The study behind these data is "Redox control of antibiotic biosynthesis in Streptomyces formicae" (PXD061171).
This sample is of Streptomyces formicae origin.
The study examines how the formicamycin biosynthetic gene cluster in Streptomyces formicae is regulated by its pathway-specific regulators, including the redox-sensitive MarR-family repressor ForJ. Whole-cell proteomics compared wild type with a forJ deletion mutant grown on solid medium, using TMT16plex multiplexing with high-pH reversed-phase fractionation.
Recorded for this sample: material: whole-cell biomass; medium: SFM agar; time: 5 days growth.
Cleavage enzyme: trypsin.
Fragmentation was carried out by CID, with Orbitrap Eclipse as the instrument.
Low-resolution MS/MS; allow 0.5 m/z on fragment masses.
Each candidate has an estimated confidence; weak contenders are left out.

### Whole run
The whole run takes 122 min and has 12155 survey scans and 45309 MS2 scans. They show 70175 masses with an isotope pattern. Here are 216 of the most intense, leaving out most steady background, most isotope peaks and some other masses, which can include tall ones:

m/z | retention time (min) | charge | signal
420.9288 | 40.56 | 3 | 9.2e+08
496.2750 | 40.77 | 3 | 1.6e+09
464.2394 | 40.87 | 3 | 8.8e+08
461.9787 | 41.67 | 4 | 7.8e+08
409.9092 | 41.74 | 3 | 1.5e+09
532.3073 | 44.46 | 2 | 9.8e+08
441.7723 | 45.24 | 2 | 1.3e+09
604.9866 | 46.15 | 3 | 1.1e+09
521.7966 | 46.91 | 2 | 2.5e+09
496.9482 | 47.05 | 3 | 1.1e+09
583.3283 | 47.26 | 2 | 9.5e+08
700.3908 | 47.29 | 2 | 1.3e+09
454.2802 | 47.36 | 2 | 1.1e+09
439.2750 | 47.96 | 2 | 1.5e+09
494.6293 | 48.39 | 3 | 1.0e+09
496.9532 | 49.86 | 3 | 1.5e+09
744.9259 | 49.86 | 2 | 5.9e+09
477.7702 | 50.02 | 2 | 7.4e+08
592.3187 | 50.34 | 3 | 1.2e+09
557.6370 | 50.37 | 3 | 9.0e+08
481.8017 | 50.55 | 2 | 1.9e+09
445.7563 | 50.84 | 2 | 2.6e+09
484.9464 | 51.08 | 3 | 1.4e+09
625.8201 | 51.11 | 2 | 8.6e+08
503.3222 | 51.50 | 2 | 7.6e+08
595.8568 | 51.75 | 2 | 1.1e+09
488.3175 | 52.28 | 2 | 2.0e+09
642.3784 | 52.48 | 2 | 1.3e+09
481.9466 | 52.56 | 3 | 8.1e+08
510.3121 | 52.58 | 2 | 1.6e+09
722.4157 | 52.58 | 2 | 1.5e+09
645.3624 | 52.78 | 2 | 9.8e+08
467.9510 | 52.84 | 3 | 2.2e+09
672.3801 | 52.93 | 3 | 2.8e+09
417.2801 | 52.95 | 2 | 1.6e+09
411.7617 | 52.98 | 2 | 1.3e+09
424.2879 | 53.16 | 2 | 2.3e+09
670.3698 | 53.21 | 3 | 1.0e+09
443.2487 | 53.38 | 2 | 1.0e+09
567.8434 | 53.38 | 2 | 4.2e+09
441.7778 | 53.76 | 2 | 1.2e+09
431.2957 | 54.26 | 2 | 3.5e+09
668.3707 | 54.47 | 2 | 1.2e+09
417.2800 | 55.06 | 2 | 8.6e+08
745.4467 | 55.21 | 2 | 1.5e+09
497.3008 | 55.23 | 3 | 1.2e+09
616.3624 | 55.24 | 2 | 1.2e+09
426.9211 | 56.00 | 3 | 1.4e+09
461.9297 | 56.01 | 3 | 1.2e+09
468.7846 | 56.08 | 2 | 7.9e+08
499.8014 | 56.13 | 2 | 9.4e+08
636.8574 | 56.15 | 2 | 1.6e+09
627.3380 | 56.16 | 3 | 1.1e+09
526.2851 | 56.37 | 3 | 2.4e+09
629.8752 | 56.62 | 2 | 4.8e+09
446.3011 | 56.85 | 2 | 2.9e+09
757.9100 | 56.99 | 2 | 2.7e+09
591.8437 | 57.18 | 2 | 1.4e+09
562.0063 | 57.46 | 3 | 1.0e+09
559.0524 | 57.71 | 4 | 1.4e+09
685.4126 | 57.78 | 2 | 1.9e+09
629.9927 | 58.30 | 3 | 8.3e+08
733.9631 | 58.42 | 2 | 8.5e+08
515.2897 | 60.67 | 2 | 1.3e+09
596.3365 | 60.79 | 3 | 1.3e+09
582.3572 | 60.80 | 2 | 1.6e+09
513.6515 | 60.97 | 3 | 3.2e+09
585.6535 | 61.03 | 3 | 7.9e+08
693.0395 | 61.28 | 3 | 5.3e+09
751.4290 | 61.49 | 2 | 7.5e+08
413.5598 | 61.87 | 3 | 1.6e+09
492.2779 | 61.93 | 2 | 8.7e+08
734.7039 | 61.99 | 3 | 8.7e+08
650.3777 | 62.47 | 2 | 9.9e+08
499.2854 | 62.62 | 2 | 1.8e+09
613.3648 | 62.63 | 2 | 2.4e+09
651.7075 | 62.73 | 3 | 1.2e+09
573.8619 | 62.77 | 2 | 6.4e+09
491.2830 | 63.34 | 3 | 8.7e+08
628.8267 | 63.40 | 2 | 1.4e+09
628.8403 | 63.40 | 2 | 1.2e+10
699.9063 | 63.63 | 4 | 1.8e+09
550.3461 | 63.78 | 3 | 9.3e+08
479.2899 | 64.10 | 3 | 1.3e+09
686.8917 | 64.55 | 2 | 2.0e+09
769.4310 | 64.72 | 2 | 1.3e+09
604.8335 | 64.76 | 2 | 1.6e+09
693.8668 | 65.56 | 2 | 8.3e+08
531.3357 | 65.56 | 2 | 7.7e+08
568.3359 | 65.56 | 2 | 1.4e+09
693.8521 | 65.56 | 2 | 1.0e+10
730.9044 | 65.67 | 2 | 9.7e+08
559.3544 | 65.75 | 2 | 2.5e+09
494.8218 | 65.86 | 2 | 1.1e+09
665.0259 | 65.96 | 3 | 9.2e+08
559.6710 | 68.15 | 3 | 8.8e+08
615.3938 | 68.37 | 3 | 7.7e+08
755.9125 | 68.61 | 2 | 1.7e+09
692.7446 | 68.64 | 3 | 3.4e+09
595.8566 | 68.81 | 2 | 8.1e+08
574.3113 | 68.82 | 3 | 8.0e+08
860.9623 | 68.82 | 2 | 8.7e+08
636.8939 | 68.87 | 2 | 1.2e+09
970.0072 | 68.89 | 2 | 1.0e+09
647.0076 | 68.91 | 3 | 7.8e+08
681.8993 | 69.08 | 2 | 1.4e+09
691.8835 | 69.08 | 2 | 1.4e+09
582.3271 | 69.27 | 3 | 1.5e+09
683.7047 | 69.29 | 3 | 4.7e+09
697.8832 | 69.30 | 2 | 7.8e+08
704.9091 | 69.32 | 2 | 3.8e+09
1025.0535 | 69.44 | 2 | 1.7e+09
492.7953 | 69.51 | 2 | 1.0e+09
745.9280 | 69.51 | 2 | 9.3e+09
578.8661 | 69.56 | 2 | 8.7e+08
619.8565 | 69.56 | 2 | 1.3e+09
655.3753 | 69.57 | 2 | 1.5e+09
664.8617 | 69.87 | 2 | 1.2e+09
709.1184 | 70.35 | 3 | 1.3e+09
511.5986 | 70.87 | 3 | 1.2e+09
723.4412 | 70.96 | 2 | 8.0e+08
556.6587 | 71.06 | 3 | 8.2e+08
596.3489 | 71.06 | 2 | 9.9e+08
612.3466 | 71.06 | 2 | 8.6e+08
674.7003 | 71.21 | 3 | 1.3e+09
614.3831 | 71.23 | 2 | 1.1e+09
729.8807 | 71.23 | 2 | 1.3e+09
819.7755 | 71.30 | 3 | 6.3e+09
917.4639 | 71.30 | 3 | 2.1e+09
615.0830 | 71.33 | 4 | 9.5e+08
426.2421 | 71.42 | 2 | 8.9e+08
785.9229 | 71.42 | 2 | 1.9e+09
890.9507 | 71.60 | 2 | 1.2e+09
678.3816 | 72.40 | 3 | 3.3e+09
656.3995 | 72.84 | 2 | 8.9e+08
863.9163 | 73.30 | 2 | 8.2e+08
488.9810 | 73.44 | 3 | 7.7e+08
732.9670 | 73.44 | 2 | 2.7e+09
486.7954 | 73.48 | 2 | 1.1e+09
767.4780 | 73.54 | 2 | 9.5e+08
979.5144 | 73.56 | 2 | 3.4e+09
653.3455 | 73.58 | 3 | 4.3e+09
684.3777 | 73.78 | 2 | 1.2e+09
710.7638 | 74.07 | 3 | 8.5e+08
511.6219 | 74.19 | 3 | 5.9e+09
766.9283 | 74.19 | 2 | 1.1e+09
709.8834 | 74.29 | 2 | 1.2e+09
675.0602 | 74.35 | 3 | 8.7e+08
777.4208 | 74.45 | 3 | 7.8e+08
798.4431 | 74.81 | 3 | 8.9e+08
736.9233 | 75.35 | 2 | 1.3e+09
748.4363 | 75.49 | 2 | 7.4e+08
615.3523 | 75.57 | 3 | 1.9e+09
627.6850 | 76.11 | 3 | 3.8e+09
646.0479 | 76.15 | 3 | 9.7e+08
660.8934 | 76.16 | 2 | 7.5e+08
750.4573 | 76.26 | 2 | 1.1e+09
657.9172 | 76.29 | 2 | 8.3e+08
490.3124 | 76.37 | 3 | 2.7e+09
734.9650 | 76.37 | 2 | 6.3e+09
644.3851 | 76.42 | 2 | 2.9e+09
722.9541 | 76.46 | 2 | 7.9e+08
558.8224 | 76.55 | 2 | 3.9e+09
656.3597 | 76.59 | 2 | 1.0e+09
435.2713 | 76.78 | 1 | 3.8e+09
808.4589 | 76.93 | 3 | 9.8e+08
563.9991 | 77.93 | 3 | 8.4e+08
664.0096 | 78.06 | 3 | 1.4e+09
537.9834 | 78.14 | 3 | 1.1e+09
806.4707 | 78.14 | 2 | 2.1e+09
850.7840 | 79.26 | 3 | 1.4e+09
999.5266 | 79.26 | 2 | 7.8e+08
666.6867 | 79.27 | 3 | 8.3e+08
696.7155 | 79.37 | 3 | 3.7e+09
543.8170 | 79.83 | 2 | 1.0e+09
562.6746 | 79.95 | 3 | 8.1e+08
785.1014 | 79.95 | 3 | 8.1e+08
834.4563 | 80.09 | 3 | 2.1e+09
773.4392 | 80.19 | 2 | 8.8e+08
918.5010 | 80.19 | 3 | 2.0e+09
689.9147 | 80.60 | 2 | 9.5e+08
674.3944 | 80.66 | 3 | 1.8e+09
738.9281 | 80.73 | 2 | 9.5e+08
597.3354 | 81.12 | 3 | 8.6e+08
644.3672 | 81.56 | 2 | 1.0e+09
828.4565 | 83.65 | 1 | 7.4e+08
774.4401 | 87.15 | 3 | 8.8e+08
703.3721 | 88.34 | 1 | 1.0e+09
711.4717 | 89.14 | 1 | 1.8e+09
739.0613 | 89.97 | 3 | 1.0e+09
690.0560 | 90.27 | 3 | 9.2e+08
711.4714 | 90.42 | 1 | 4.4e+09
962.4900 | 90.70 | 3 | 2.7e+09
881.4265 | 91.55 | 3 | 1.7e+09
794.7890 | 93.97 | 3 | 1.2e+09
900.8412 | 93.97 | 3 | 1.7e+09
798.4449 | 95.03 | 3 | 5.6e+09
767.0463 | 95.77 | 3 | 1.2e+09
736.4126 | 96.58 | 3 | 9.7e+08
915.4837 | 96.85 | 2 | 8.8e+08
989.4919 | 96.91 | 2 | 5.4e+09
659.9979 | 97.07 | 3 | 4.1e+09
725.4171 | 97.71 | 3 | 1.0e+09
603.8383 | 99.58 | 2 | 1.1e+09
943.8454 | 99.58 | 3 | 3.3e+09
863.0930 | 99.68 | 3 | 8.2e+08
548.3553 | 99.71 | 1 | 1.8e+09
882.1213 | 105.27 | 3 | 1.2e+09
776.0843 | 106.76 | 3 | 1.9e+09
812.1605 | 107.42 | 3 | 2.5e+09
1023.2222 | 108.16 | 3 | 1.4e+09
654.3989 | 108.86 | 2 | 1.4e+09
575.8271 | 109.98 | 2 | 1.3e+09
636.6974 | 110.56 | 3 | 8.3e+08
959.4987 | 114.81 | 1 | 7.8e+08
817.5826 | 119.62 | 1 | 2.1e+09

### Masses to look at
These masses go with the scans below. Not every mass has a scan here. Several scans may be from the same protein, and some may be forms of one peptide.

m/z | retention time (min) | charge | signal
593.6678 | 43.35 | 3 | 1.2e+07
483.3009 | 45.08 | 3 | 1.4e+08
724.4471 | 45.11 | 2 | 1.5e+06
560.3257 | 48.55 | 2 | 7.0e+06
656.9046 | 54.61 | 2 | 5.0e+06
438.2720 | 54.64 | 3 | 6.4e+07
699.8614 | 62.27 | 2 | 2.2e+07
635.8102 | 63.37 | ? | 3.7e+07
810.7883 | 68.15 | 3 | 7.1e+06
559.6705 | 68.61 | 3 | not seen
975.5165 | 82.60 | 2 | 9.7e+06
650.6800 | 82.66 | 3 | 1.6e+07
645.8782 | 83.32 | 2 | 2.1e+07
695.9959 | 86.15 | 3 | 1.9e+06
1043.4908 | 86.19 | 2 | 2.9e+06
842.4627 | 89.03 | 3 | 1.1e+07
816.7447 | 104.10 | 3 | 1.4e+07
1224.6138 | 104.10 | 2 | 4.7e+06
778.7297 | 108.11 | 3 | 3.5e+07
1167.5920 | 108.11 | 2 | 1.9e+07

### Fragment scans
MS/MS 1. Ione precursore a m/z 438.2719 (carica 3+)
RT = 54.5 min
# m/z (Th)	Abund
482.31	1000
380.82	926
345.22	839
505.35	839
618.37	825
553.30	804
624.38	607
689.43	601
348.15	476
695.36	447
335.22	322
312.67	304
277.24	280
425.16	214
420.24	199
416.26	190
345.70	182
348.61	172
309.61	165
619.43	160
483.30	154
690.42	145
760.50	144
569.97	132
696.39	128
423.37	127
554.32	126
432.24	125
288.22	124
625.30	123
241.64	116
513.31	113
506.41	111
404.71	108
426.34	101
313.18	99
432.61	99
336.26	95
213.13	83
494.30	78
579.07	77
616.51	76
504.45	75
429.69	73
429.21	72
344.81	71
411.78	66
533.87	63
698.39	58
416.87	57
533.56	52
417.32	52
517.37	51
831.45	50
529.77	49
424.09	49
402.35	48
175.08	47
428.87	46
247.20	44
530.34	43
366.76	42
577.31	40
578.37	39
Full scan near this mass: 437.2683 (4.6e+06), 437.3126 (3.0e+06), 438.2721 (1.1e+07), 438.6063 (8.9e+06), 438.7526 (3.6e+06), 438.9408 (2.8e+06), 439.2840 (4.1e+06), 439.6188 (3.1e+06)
Sequence: (tmtpro)-TVIAAAGHIR (0.99)
Annotation:
* 175.08 = y1
* 288.22 = y2
* 425.16 = y3
* 213.13 = y3^2
* 482.31 = y4
* 241.64 = y4^2
* 553.30 = y5
* 277.24 = y5^2
* 624.38 = y6
* 312.67 = y6^2
* 695.36 = y7
* 348.15 = y7^2
* 404.71 = y8^2
* 505.35 = b2
* 618.37 = b3
* 689.43 = b4
* 760.50 = b5
* 380.82 = b5^2
* 831.45 = b6
* 416.26 = b6^2
* 513.31 = b8^2
* 569.97 = b9^2
* 432.24 = precursor-H2O^3
* 483.30 = y4 13C
* 506.41 = b2 13C
* 554.32 = y5 13C
* 619.43 = b3 13C
* 625.30 = y6 13C
* 690.42 = b4 13C
* 696.39 = y7 13C

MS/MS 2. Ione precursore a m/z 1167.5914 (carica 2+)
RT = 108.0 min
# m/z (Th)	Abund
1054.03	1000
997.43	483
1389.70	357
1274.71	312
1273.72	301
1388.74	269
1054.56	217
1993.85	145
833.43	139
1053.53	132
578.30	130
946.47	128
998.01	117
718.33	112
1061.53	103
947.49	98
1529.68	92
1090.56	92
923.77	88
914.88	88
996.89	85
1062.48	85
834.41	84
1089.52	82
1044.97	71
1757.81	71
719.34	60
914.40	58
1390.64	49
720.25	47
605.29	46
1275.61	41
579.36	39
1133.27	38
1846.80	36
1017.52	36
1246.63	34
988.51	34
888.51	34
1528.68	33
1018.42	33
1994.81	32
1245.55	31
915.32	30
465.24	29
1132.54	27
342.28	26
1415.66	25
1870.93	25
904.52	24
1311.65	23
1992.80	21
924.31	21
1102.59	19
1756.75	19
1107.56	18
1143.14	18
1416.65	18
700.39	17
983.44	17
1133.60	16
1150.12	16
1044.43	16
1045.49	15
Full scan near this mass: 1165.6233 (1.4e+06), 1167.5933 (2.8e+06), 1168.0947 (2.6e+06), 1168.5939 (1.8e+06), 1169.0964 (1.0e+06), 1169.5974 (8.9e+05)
Sequence: (tmtpro)-C(cam)LPGGGGWALDPSDSAFLPL (0.90)
Annotation:
* 342.28 = y3
* 946.47 = y9
* 1061.53 = y10
* 1245.55 = y12
* 465.24 = b1
* 578.30 = b2
* 1089.52 = b8
* 1273.72 = b10
* 1388.74 = b11
* 1992.80 = b17
* 1757.81 = b15-NH3
* 1132.54 = a9
* 579.36 = b2 13C
* 947.49 = y9 13C
* 1062.48 = y10 13C

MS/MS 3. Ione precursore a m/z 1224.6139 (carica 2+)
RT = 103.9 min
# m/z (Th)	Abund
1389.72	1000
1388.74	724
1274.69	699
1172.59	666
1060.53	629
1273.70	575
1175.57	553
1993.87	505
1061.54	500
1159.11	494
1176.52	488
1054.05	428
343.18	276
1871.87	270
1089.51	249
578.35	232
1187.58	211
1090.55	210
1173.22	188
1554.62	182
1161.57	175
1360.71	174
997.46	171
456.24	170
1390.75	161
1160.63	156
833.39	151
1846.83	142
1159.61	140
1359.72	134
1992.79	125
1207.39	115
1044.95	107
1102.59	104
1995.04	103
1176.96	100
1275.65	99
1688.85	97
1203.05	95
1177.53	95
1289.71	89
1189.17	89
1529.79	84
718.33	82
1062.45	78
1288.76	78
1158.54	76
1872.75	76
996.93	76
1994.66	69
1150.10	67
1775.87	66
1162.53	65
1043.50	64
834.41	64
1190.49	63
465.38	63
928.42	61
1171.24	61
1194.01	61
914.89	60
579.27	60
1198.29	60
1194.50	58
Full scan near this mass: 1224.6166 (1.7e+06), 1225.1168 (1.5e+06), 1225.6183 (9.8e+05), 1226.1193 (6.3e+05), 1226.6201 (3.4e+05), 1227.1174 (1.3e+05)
Compared with scan 2, this peptide measures about 114.05 Da heavier. The peaks in common include scan 2's b1, b2, b8, b10 and b11. Moved by the same mass: that scan's y3 to 456.24 (y5 here), y9 to 1060.53 (y11 here), y10 to 1175.57 (y12 here), y12 to 1359.72 (y14 here).
Sequence: (tmtpro)-C(cam)LPGGGGWALDPSDSAFLPLGG (0.90)
Annotation:
* 343.18 = y4
* 456.24 = y5
* 1060.53 = y11
* 1175.57 = y12
* 1288.76 = y13
* 1359.72 = y14
* 465.38 = b1
* 578.35 = b2
* 1089.51 = b8
* 1160.63 = b9
* 1273.70 = b10
* 1388.74 = b11
* 1043.50 = y11-NH3
* 1360.71 = a11
* 579.27 = b2 13C
* 1061.54 = y11 13C
* 1090.55 = b8 13C
* 1176.52 = y12 13C

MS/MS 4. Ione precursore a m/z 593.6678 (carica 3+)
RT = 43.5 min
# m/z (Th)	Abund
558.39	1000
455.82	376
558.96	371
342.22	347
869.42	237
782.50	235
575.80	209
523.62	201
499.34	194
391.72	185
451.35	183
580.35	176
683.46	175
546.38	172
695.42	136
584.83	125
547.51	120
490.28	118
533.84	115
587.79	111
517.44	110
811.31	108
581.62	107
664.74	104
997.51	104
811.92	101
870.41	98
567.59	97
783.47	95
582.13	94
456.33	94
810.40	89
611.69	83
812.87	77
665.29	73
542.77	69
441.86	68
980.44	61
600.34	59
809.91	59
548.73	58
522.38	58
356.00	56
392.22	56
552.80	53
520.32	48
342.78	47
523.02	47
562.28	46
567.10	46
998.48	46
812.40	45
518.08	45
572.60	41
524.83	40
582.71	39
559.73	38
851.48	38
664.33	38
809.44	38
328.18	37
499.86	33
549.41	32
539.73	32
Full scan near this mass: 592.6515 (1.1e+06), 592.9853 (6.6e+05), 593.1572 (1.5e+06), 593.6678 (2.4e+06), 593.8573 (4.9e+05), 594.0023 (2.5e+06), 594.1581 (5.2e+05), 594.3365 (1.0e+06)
Sequence: (tmtpro)-VAAHVQSSDEK(tmtpro) (0.99)
Annotation:
* 451.35 = y1
* 580.35 = y2
* 695.42 = y3
* 869.42 = y5
* 546.38 = b3
* 683.46 = b4
* 342.22 = b4^2
* 455.82 = b6^2
* 542.77 = b8^2
* 600.34 = b9^2
* 664.74 = b10^2
* 851.48 = y5-H2O
* 533.84 = b8-H2O^2
* 391.72 = b5^2 or y4^2
* 490.28 = b7-H2O^2 or y6-H2O^2
* 499.34 = b7^2 or y6^2
* 782.50 = b5 or y4
* 997.51 = y6 or b7
* 587.79 = precursor-H2O^3
* 870.41 = y5 13C

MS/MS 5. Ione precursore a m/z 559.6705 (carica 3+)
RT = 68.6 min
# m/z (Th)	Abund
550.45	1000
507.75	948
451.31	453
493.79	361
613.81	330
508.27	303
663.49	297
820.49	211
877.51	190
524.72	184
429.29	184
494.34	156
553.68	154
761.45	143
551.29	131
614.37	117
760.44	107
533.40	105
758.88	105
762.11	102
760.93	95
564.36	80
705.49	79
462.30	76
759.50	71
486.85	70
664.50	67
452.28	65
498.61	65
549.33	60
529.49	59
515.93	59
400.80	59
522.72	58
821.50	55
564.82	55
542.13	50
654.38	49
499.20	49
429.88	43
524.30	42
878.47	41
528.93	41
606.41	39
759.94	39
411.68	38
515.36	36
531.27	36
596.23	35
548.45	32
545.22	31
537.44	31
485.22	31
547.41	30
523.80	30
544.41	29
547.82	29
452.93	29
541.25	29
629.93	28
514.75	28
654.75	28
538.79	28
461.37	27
Sequence: (tmtpro)-GPFVDGHLVK(tmtpro) (0.99)
Annotation:
* 451.31 = y1
* 550.45 = y2
* 663.49 = y3
* 429.29 = y5^2
* 486.85 = y6^2
* 606.41 = b3
* 705.49 = b4
* 820.49 = b5
* 877.51 = b6
* 507.75 = b7^2
* 564.36 = b8^2
* 613.81 = b9^2
* 533.40 = y2-NH3
* 553.68 = precursor-H2O^3
* 452.28 = y1 13C
* 551.29 = y2 13C
* 664.50 = y3 13C
* 821.50 = b5 13C
* 878.47 = b6 13C

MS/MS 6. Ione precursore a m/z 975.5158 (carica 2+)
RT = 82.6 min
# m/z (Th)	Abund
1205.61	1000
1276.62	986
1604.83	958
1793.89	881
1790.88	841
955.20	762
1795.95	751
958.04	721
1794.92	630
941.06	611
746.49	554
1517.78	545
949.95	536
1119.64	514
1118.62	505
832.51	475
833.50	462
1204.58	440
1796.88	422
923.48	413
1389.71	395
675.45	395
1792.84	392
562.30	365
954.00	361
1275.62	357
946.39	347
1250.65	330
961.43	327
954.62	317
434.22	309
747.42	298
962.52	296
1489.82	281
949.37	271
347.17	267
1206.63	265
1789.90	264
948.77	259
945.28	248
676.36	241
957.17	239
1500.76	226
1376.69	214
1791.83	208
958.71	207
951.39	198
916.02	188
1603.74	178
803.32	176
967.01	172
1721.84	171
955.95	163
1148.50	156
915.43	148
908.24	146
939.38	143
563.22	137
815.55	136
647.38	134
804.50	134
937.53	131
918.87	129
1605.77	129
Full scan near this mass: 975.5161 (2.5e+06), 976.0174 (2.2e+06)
Sequence: (tmtpro)-EQLAGWESGLIDTAR (0.99)
Annotation:
* 347.17 = y3
* 832.51 = y8
* 961.43 = y9
* 1204.58 = y11
* 1275.62 = y12
* 434.22 = b1
* 562.30 = b2
* 675.45 = b3
* 746.49 = b4
* 1118.62 = b7
* 1205.61 = b8
* 1603.74 = b12
* 815.55 = y8-NH3
* 647.38 = a3
* 563.22 = b2 13C
* 747.42 = b4 13C
* 1206.63 = b8 13C

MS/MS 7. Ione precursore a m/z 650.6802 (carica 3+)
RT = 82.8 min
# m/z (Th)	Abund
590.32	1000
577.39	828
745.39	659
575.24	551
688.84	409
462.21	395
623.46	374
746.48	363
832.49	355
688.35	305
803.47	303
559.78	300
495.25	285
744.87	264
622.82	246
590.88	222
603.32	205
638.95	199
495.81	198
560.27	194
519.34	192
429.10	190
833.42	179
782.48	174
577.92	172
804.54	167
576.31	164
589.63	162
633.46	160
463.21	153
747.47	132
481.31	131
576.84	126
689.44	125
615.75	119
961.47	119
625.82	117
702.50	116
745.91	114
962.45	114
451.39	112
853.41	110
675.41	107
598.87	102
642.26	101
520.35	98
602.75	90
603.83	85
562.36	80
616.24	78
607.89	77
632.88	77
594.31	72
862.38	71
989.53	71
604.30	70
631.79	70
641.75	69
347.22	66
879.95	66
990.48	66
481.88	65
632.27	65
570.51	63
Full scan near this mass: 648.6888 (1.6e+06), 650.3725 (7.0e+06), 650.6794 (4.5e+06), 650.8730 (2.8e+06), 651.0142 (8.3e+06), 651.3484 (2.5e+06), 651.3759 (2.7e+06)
The same neutral mass as scan 6, at another charge and at about the same time. Recurring here: scan 6's b2, b3, y3, y8 and y9.
Sequence: (tmtpro)-EQLAGWESGLIDTAR (0.99)
Annotation:
* 347.22 = y3
* 462.21 = y4
* 575.24 = y5
* 688.35 = y6
* 745.39 = y7
* 832.49 = y8
* 961.47 = y9
* 481.31 = y9^2
* 602.75 = y11^2
* 562.36 = b2
* 675.41 = b3
* 803.47 = b5
* 989.53 = b6
* 559.78 = b7^2
* 631.79 = b9^2
* 688.84 = b10^2
* 744.87 = b11^2
* 853.41 = b13^2
* 622.82 = b9-H2O^2
* 463.21 = y4 13C
* 576.31 = y5 13C
* 804.54 = b5 13C
* 833.42 = y8 13C

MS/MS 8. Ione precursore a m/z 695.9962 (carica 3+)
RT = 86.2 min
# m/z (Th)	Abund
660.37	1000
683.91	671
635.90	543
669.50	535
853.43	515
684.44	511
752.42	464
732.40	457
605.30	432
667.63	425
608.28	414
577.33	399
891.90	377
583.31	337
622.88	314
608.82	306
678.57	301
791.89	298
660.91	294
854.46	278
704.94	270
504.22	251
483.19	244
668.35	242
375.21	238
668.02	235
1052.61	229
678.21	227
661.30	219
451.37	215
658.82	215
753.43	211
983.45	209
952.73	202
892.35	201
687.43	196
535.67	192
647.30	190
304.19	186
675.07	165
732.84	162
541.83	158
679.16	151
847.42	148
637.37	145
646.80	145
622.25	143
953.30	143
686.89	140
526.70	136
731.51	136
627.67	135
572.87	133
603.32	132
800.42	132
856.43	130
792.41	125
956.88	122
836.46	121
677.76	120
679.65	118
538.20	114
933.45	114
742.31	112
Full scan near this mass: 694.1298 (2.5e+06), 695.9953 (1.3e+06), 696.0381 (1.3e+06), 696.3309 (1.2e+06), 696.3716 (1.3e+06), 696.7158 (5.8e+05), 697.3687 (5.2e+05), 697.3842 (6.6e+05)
Sequence: (tmtpro)-FDWTESYTFTEAER (0.99)
Annotation:
* 304.19 = y2
* 375.21 = y3
* 504.22 = y4
* 605.30 = y5
* 752.42 = y6
* 853.43 = y7
* 983.45 = b5
* 668.02 = b8^2
* 791.89 = b10^2
* 856.43 = b11^2
* 891.90 = b12^2
* 836.46 = b4-H2O
* 732.40 = b9-H2O^2
* 847.42 = b11-H2O^2

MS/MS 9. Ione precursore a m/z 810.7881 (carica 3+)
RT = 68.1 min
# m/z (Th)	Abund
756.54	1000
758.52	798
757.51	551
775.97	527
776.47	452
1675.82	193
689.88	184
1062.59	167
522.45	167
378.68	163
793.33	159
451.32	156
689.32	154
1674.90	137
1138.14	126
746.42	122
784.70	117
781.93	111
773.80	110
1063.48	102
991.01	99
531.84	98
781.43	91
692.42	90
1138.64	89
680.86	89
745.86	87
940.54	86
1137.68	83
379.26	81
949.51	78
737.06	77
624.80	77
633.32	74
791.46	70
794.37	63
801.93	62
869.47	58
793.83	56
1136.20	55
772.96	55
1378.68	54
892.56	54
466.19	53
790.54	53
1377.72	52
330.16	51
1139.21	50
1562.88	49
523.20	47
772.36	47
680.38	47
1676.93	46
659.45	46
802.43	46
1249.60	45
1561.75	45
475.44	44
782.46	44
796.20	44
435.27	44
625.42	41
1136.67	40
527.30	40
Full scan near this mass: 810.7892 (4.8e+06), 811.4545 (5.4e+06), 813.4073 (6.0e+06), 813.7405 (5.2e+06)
Sequence: (tmtpro)-EAQGTTGLGEEIAIPHAK(tmtpro) (0.99)
Annotation:
* 451.32 = y1
* 522.45 = y2
* 659.45 = y3
* 330.16 = y3^2
* 756.54 = y4
* 378.68 = y4^2
* 869.47 = y5
* 435.27 = y5^2
* 940.54 = y6
* 527.30 = y7^2
* 633.32 = b3
* 791.46 = b5
* 892.56 = b6
* 949.51 = b7
* 1062.59 = b8
* 531.84 = b8^2
* 624.80 = b10^2
* 1377.72 = b11
* 689.32 = b11^2
* 745.86 = b12^2
* 1561.75 = b13
* 781.43 = b13^2
* 1674.90 = b14
* 991.01 = b17^2
* 680.38 = b11-H2O^2
* 737.06 = b12-H2O^2
* 757.51 = y4 13C
* 1063.48 = b8 13C
* 1378.68 = b11 13C
* 1562.88 = b13 13C

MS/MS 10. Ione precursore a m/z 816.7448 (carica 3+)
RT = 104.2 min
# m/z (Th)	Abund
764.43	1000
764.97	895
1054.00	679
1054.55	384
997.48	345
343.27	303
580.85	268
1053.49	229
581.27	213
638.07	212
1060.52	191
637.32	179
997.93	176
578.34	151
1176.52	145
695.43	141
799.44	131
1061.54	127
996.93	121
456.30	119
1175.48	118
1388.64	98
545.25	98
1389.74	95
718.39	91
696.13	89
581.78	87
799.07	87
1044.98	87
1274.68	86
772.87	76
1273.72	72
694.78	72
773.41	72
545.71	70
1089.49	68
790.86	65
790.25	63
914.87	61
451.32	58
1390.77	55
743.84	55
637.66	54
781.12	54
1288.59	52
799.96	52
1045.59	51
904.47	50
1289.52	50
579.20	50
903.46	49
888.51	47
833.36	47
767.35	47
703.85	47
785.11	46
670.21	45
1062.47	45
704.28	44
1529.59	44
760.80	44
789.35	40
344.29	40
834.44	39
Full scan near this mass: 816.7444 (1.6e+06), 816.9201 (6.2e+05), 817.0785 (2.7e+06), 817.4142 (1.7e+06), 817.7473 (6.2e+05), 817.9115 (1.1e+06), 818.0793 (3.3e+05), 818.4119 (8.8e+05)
The same neutral mass as scan 3, in a different charge state and at about the same time. Shared peaks include scan 3's b8, b10, b11, y4, y5, y11, y12 and y13.
Sequence: (tmtpro)-C(cam)LPGGGGWALDPSDSAFLPLGG (0.90)
Annotation:
* 343.27 = y4
* 456.30 = y5
* 1060.52 = y11
* 1175.48 = y12
* 1288.59 = y13
* 578.34 = b2
* 789.35 = b5
* 903.46 = b7
* 1089.49 = b8
* 545.25 = b8^2
* 580.85 = b9^2
* 1273.72 = b10
* 637.32 = b10^2
* 1388.64 = b11
* 694.78 = b11^2
* 997.48 = b17^2
* 1054.00 = b18^2
* 1044.98 = b18-H2O^2 or b18-NH3^2
* 579.20 = b2 13C
* 1061.54 = y11 13C
* 1289.52 = y13 13C
* 1389.74 = b11 13C

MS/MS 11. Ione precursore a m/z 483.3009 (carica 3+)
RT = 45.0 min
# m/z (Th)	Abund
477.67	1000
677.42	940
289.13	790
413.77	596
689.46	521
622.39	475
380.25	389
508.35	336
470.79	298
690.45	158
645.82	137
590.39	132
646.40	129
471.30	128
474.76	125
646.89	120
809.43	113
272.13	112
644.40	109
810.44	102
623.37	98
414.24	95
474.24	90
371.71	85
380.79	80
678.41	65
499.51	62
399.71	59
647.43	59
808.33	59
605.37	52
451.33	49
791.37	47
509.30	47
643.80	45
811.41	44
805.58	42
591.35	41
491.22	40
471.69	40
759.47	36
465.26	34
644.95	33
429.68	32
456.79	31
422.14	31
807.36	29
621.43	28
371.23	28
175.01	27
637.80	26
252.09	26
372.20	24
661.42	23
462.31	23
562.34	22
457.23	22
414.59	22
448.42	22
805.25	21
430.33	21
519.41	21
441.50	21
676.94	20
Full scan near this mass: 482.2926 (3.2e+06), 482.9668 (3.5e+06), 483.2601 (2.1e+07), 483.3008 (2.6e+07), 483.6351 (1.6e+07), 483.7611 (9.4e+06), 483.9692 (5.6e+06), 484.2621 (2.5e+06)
Sequence: (tmtpro)-TIAVHNGK(tmtpro) (0.99)
Annotation:
* 451.33 = y1
* 508.35 = y2
* 622.39 = y3
* 759.47 = y4
* 380.25 = y4^2
* 465.26 = y6^2
* 519.41 = b2
* 590.39 = b3
* 689.46 = b4
* 413.77 = b5^2
* 470.79 = b6^2
* 477.67 = precursor-H2O^3
* 509.30 = y2 13C
* 591.35 = b3 13C
* 623.37 = y3 13C
* 690.45 = b4 13C

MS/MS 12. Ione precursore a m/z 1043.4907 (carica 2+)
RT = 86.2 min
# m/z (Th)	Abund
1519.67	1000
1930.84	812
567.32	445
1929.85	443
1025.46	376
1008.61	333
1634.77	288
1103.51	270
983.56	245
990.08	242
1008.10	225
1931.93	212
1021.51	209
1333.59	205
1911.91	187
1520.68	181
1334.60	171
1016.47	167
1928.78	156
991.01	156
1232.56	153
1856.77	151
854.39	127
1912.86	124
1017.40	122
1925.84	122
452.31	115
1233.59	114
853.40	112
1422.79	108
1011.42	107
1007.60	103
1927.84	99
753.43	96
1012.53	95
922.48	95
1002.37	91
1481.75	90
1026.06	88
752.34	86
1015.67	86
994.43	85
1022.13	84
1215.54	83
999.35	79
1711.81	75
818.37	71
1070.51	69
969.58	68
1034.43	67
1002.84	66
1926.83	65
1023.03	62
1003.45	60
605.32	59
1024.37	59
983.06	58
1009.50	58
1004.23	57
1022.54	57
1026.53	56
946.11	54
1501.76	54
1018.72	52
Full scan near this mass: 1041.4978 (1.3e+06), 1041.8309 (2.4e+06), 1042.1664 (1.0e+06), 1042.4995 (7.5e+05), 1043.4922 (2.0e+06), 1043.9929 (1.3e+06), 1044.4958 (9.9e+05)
The same neutral mass as scan 8, in a different charge state and at about the same time. Recurring here: that scan's b5, y5, y6 and y7.
Sequence: (tmtpro)-FDWTESYTFTEAER (0.99)
Annotation:
* 605.32 = y5
* 752.34 = y6
* 853.40 = y7
* 1016.47 = y8
* 1103.51 = y9
* 1232.56 = y10
* 1333.59 = y11
* 1519.67 = y12
* 1634.77 = y13
* 452.31 = b1
* 567.32 = b2
* 753.43 = b3
* 854.39 = b4
* 983.56 = b5
* 1070.51 = b6
* 1233.59 = b7
* 1481.75 = b9
* 1711.81 = b11
* 1911.91 = b13
* 999.35 = y8-NH3
* 1501.76 = y12-H2O
* 1215.54 = b7-H2O or y10-NH3
* 1034.43 = precursor-H2O^2
* 1017.40 = y8 13C
* 1520.68 = y12 13C
* 1912.86 = b13 13C

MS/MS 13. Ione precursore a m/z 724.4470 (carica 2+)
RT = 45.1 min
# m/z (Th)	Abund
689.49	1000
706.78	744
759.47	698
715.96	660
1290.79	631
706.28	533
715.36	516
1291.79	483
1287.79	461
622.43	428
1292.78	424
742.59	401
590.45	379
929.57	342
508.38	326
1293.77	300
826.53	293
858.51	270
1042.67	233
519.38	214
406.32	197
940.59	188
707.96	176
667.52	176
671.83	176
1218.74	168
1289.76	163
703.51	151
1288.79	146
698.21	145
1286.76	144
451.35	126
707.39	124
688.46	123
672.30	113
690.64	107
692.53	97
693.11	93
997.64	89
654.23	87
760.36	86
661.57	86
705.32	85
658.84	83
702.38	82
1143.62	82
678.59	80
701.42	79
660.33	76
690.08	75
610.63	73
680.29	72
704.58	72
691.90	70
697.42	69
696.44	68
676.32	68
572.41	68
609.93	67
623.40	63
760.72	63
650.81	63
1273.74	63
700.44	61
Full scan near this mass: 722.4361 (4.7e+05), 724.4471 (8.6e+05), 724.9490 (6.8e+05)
Same neutral mass as scan 11, at another charge and at about the same time. Recurring here: scan 11's b2, b3, b4, y1, y2, y3 and y4.
Sequence: (tmtpro)-TIAVHNGK(tmtpro) (0.99)
Annotation:
* 451.35 = y1
* 508.38 = y2
* 622.43 = y3
* 759.47 = y4
* 858.51 = y5
* 929.57 = y6
* 1042.67 = y7
* 406.32 = b1
* 519.38 = b2
* 590.45 = b3
* 689.49 = b4
* 826.53 = b5
* 940.59 = b6
* 997.64 = b7
* 572.41 = b3-H2O
* 715.36 = precursor-H2O^2
* 623.40 = y3 13C
* 760.36 = y4 13C

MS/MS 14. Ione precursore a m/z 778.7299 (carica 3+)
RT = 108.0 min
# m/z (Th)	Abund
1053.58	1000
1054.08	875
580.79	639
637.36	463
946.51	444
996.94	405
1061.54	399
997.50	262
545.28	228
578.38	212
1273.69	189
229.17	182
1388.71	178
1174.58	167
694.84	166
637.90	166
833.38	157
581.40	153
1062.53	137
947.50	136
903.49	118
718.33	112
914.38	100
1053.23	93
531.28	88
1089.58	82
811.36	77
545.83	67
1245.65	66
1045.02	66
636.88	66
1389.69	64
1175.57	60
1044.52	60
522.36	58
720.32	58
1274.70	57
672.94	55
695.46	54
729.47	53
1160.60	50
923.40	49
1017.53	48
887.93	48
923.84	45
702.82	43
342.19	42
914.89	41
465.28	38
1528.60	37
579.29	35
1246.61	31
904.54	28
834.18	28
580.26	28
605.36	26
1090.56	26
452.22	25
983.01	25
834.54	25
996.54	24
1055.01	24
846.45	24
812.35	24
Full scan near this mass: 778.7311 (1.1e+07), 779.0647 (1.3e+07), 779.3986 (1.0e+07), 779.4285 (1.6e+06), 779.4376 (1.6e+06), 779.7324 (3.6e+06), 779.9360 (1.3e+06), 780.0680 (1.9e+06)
The same neutral mass as scan 2, at another charge and at about the same time. Recurring here: that scan's b2, b8, b10, b11, y3, y9, y10 and y12.
Sequence: (tmtpro)-C(cam)LPGGGGWALDPSDSAFLPL (0.99)
Annotation:
* 229.17 = y2
* 342.19 = y3
* 946.51 = y9
* 1061.54 = y10
* 1174.58 = y11
* 1245.65 = y12
* 465.28 = b1
* 578.38 = b2
* 846.45 = b6
* 903.49 = b7
* 1089.58 = b8
* 545.28 = b8^2
* 1160.60 = b9
* 580.79 = b9^2
* 1273.69 = b10
* 637.36 = b10^2
* 1388.71 = b11
* 694.84 = b11^2
* 887.93 = b15^2
* 923.40 = b16^2
* 996.94 = b17^2
* 1053.58 = b18^2
* 914.38 = b16-H2O^2
* 579.29 = b2 13C
* 904.54 = b7 13C
* 947.50 = y9 13C
* 1062.53 = y10 13C
* 1090.56 = b8 13C
* 1175.57 = y11 13C
* 1246.61 = y12 13C
* 1274.70 = b10 13C
* 1389.69 = b11 13C

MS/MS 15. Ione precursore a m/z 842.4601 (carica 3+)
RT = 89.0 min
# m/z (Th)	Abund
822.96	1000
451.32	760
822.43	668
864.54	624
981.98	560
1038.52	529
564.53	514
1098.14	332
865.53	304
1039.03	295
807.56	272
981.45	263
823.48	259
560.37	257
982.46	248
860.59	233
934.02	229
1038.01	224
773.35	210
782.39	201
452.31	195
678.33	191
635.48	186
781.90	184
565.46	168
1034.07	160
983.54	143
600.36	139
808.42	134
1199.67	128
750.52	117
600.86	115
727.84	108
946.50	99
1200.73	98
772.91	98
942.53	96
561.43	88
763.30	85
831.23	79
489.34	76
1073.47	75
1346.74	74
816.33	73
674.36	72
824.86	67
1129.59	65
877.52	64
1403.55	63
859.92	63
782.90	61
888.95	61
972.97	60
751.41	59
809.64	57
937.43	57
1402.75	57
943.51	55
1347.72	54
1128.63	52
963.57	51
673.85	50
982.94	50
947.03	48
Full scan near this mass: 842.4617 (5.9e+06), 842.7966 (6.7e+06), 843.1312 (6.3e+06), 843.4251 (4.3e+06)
Sequence: (tmtpro)-ALAPEGVDAAFDTVGGDALK(tmtpro) (0.99)
Annotation:
* 451.32 = y1
* 564.53 = y2
* 635.48 = y3
* 750.52 = y4
* 807.56 = y5
* 864.54 = y6
* 963.57 = y7
* 489.34 = b2
* 560.37 = b3
* 942.53 = b7
* 1128.63 = b9
* 1199.67 = b10
* 600.36 = b10^2
* 1346.74 = b11
* 673.85 = b11^2
* 782.39 = b13^2
* 859.92 = b15^2
* 981.98 = b18^2
* 1038.52 = b19^2
* 772.91 = b13-H2O^2
* 822.43 = b14-H2O^2
* 452.31 = y1 13C
* 561.43 = b3 13C
* 565.46 = y2 13C
* 751.41 = y4 13C
* 808.42 = y5 13C
* 865.53 = y6 13C
* 943.51 = b7 13C
* 1200.73 = b10 13C
* 1347.72 = b11 13C

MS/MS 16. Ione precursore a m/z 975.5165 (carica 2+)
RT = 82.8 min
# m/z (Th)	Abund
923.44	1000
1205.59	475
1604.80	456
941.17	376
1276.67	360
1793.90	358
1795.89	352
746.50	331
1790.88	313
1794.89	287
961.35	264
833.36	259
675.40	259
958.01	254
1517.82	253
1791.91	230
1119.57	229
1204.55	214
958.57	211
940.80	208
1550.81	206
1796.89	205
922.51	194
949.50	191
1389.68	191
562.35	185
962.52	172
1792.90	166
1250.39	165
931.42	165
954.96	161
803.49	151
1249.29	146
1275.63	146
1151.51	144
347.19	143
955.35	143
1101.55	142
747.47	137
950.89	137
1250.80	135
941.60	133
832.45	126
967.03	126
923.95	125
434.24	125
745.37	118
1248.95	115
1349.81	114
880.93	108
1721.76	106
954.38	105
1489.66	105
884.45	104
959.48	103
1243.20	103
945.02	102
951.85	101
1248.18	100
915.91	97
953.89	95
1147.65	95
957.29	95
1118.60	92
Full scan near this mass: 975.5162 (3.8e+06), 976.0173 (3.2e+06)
The same neutral mass as scan 7, at another charge and at about the same time. Recurring here: scan 7's b2, b3, b5, y3, y7, y8 and y9.
Sequence: (tmtpro)-EQLAGWESGLIDTAR (0.99)
Annotation:
* 347.19 = y3
* 745.37 = y7
* 832.45 = y8
* 961.35 = y9
* 1147.65 = y10
* 1204.55 = y11
* 1275.63 = y12
* 434.24 = b1
* 562.35 = b2
* 675.40 = b3
* 746.50 = b4
* 803.49 = b5
* 1118.60 = b7
* 1205.59 = b8
* 1101.55 = b7-NH3
* 747.47 = b4 13C
* 962.52 = y9 13C

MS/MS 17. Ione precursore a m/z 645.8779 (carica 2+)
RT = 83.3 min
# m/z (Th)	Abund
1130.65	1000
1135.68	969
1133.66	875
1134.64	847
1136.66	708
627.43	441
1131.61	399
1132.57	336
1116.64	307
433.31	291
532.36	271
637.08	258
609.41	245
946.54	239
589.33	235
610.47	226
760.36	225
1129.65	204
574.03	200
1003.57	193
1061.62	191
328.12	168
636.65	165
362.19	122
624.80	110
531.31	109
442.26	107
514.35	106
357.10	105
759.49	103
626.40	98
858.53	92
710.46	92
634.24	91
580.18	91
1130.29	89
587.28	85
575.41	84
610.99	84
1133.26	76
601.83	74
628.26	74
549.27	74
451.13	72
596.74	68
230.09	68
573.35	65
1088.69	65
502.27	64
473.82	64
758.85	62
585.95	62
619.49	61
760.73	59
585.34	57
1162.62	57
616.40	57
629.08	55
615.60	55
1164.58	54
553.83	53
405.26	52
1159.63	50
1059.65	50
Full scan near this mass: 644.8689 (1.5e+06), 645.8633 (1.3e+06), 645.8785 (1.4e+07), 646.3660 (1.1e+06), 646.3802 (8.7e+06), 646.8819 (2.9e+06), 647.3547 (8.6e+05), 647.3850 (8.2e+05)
Sequence: (tmtpro)-GAVDLWGLR (0.95)
Annotation:
* 531.31 = y4
* 759.49 = y6
* 858.53 = y7
* 362.19 = b1
* 433.31 = b2
* 532.36 = b3
* 760.36 = b5
* 946.54 = b6
* 1003.57 = b7
* 1116.64 = b8
* 328.12 = y3-NH3
* 626.40 = y5-H2O
* 514.35 = b3-H2O
* 405.26 = a2
* 1088.69 = a8
* 637.08 = precursor-H2O^2

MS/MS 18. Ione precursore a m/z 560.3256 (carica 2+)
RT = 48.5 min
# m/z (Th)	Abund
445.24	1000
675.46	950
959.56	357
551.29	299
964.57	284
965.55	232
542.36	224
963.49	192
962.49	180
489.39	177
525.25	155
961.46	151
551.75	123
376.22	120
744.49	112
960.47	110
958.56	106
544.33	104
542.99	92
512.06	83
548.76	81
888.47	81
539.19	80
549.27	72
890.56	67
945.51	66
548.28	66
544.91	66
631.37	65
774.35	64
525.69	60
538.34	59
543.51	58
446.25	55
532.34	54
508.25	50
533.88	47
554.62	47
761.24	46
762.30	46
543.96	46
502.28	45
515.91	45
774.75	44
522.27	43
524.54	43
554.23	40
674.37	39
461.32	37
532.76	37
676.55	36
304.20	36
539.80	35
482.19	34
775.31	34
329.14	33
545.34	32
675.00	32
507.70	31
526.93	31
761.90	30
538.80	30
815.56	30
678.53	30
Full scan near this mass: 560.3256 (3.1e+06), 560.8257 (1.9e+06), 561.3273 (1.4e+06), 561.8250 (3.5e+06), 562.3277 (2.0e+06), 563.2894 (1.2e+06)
Sequence: (tmtpro)-ALADVNGR (0.95)
Annotation:
* 445.24 = y4
* 631.37 = y6
* 744.49 = y7
* 376.22 = b1
* 489.39 = b2
* 675.46 = b4
* 888.47 = b6
* 945.51 = b7
* 329.14 = y3-NH3
* 542.36 = b3-H2O
* 461.32 = a2
* 532.34 = a3
* 551.29 = precursor-H2O^2
* 446.25 = y4 13C
* 676.55 = b4 13C

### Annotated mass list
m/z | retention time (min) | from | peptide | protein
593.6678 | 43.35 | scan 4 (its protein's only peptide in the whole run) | (tmtpro)-VAAHVQSSDEK(tmtpro) | Secreted protein (A0A291Q9R2) (rests on one peptide)
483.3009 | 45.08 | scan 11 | (tmtpro)-TIAVHNGK(tmtpro) | rpsS
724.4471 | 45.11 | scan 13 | (tmtpro)-TIAVHNGK(tmtpro) | rpsS
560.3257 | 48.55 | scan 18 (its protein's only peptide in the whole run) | (tmtpro)-ALADVNGR | Uncharacterized protein (A0A291Q316) (rests on one peptide)
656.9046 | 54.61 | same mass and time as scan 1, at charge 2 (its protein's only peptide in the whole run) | (tmtpro)-TVIAAAGHIR | nudC (rests on one peptide)
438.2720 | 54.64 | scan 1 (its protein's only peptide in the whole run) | (tmtpro)-TVIAAAGHIR | nudC (rests on one peptide)
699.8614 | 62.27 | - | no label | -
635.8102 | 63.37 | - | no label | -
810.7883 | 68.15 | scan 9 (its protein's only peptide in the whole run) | (tmtpro)-EAQGTTGLGEEIAIPHAK(tmtpro) | PTS system, mannose-specific IIB component (A0A291Q9L1) (rests on one peptide)
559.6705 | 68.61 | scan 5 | (tmtpro)-GPFVDGHLVK(tmtpro) | rpsS
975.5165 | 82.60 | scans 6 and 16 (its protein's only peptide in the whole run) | (tmtpro)-EQLAGWESGLIDTAR | Hsp18 transcriptional regulator (A0A291QLI6) (rests on one peptide)
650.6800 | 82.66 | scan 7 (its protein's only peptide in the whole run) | (tmtpro)-EQLAGWESGLIDTAR | Hsp18 transcriptional regulator (A0A291QLI6) (rests on one peptide)
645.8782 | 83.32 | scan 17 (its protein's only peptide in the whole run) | (tmtpro)-GAVDLWGLR | protein-glutamate O-methyltransferase (A0A291QCN9) (rests on one peptide)
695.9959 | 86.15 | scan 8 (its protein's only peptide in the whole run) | (tmtpro)-FDWTESYTFTEAER | Isomerase (A0A291QMZ6) (rests on one peptide)
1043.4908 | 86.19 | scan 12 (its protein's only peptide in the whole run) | (tmtpro)-FDWTESYTFTEAER | Isomerase (A0A291QMZ6) (rests on one peptide)
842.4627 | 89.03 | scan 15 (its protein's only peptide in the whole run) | (tmtpro)-ALAPEGVDAAFDTVGGDALK(tmtpro) | Bifunctional protein: zinc-containing alcohol dehydrogenase, quinone oxidoreductase (NADPH:quinone reductase), Similar to arginate lyase (A0A291Q4Z3) (rests on one peptide)
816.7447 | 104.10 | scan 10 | (tmtpro)-C(cam)LPGGGGWALDPSDSAFLPLGG | Secreted protein (A0A291Q1Q1)
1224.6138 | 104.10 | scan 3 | (tmtpro)-C(cam)LPGGGGWALDPSDSAFLPLGG | Secreted protein (A0A291Q1Q1)
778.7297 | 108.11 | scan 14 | (tmtpro)-C(cam)LPGGGGWALDPSDSAFLPL | Secreted protein (A0A291Q1Q1)
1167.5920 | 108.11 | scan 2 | (tmtpro)-C(cam)LPGGGGWALDPSDSAFLPL | Secreted protein (A0A291Q1Q1)

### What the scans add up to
- Scans 2, 3, 10 and 14: 2 peptides of Secreted protein (KY5_0504c, A0A291Q1Q1). These scans cover residues 217-238 of its 238 residues.
- Scans 5, 11 and 13: 2 peptides of Small ribosomal subunit protein uS19 (rpsS, A0A291QE89). These scans cover residues 8-17 and 48-55 of its 93 residues.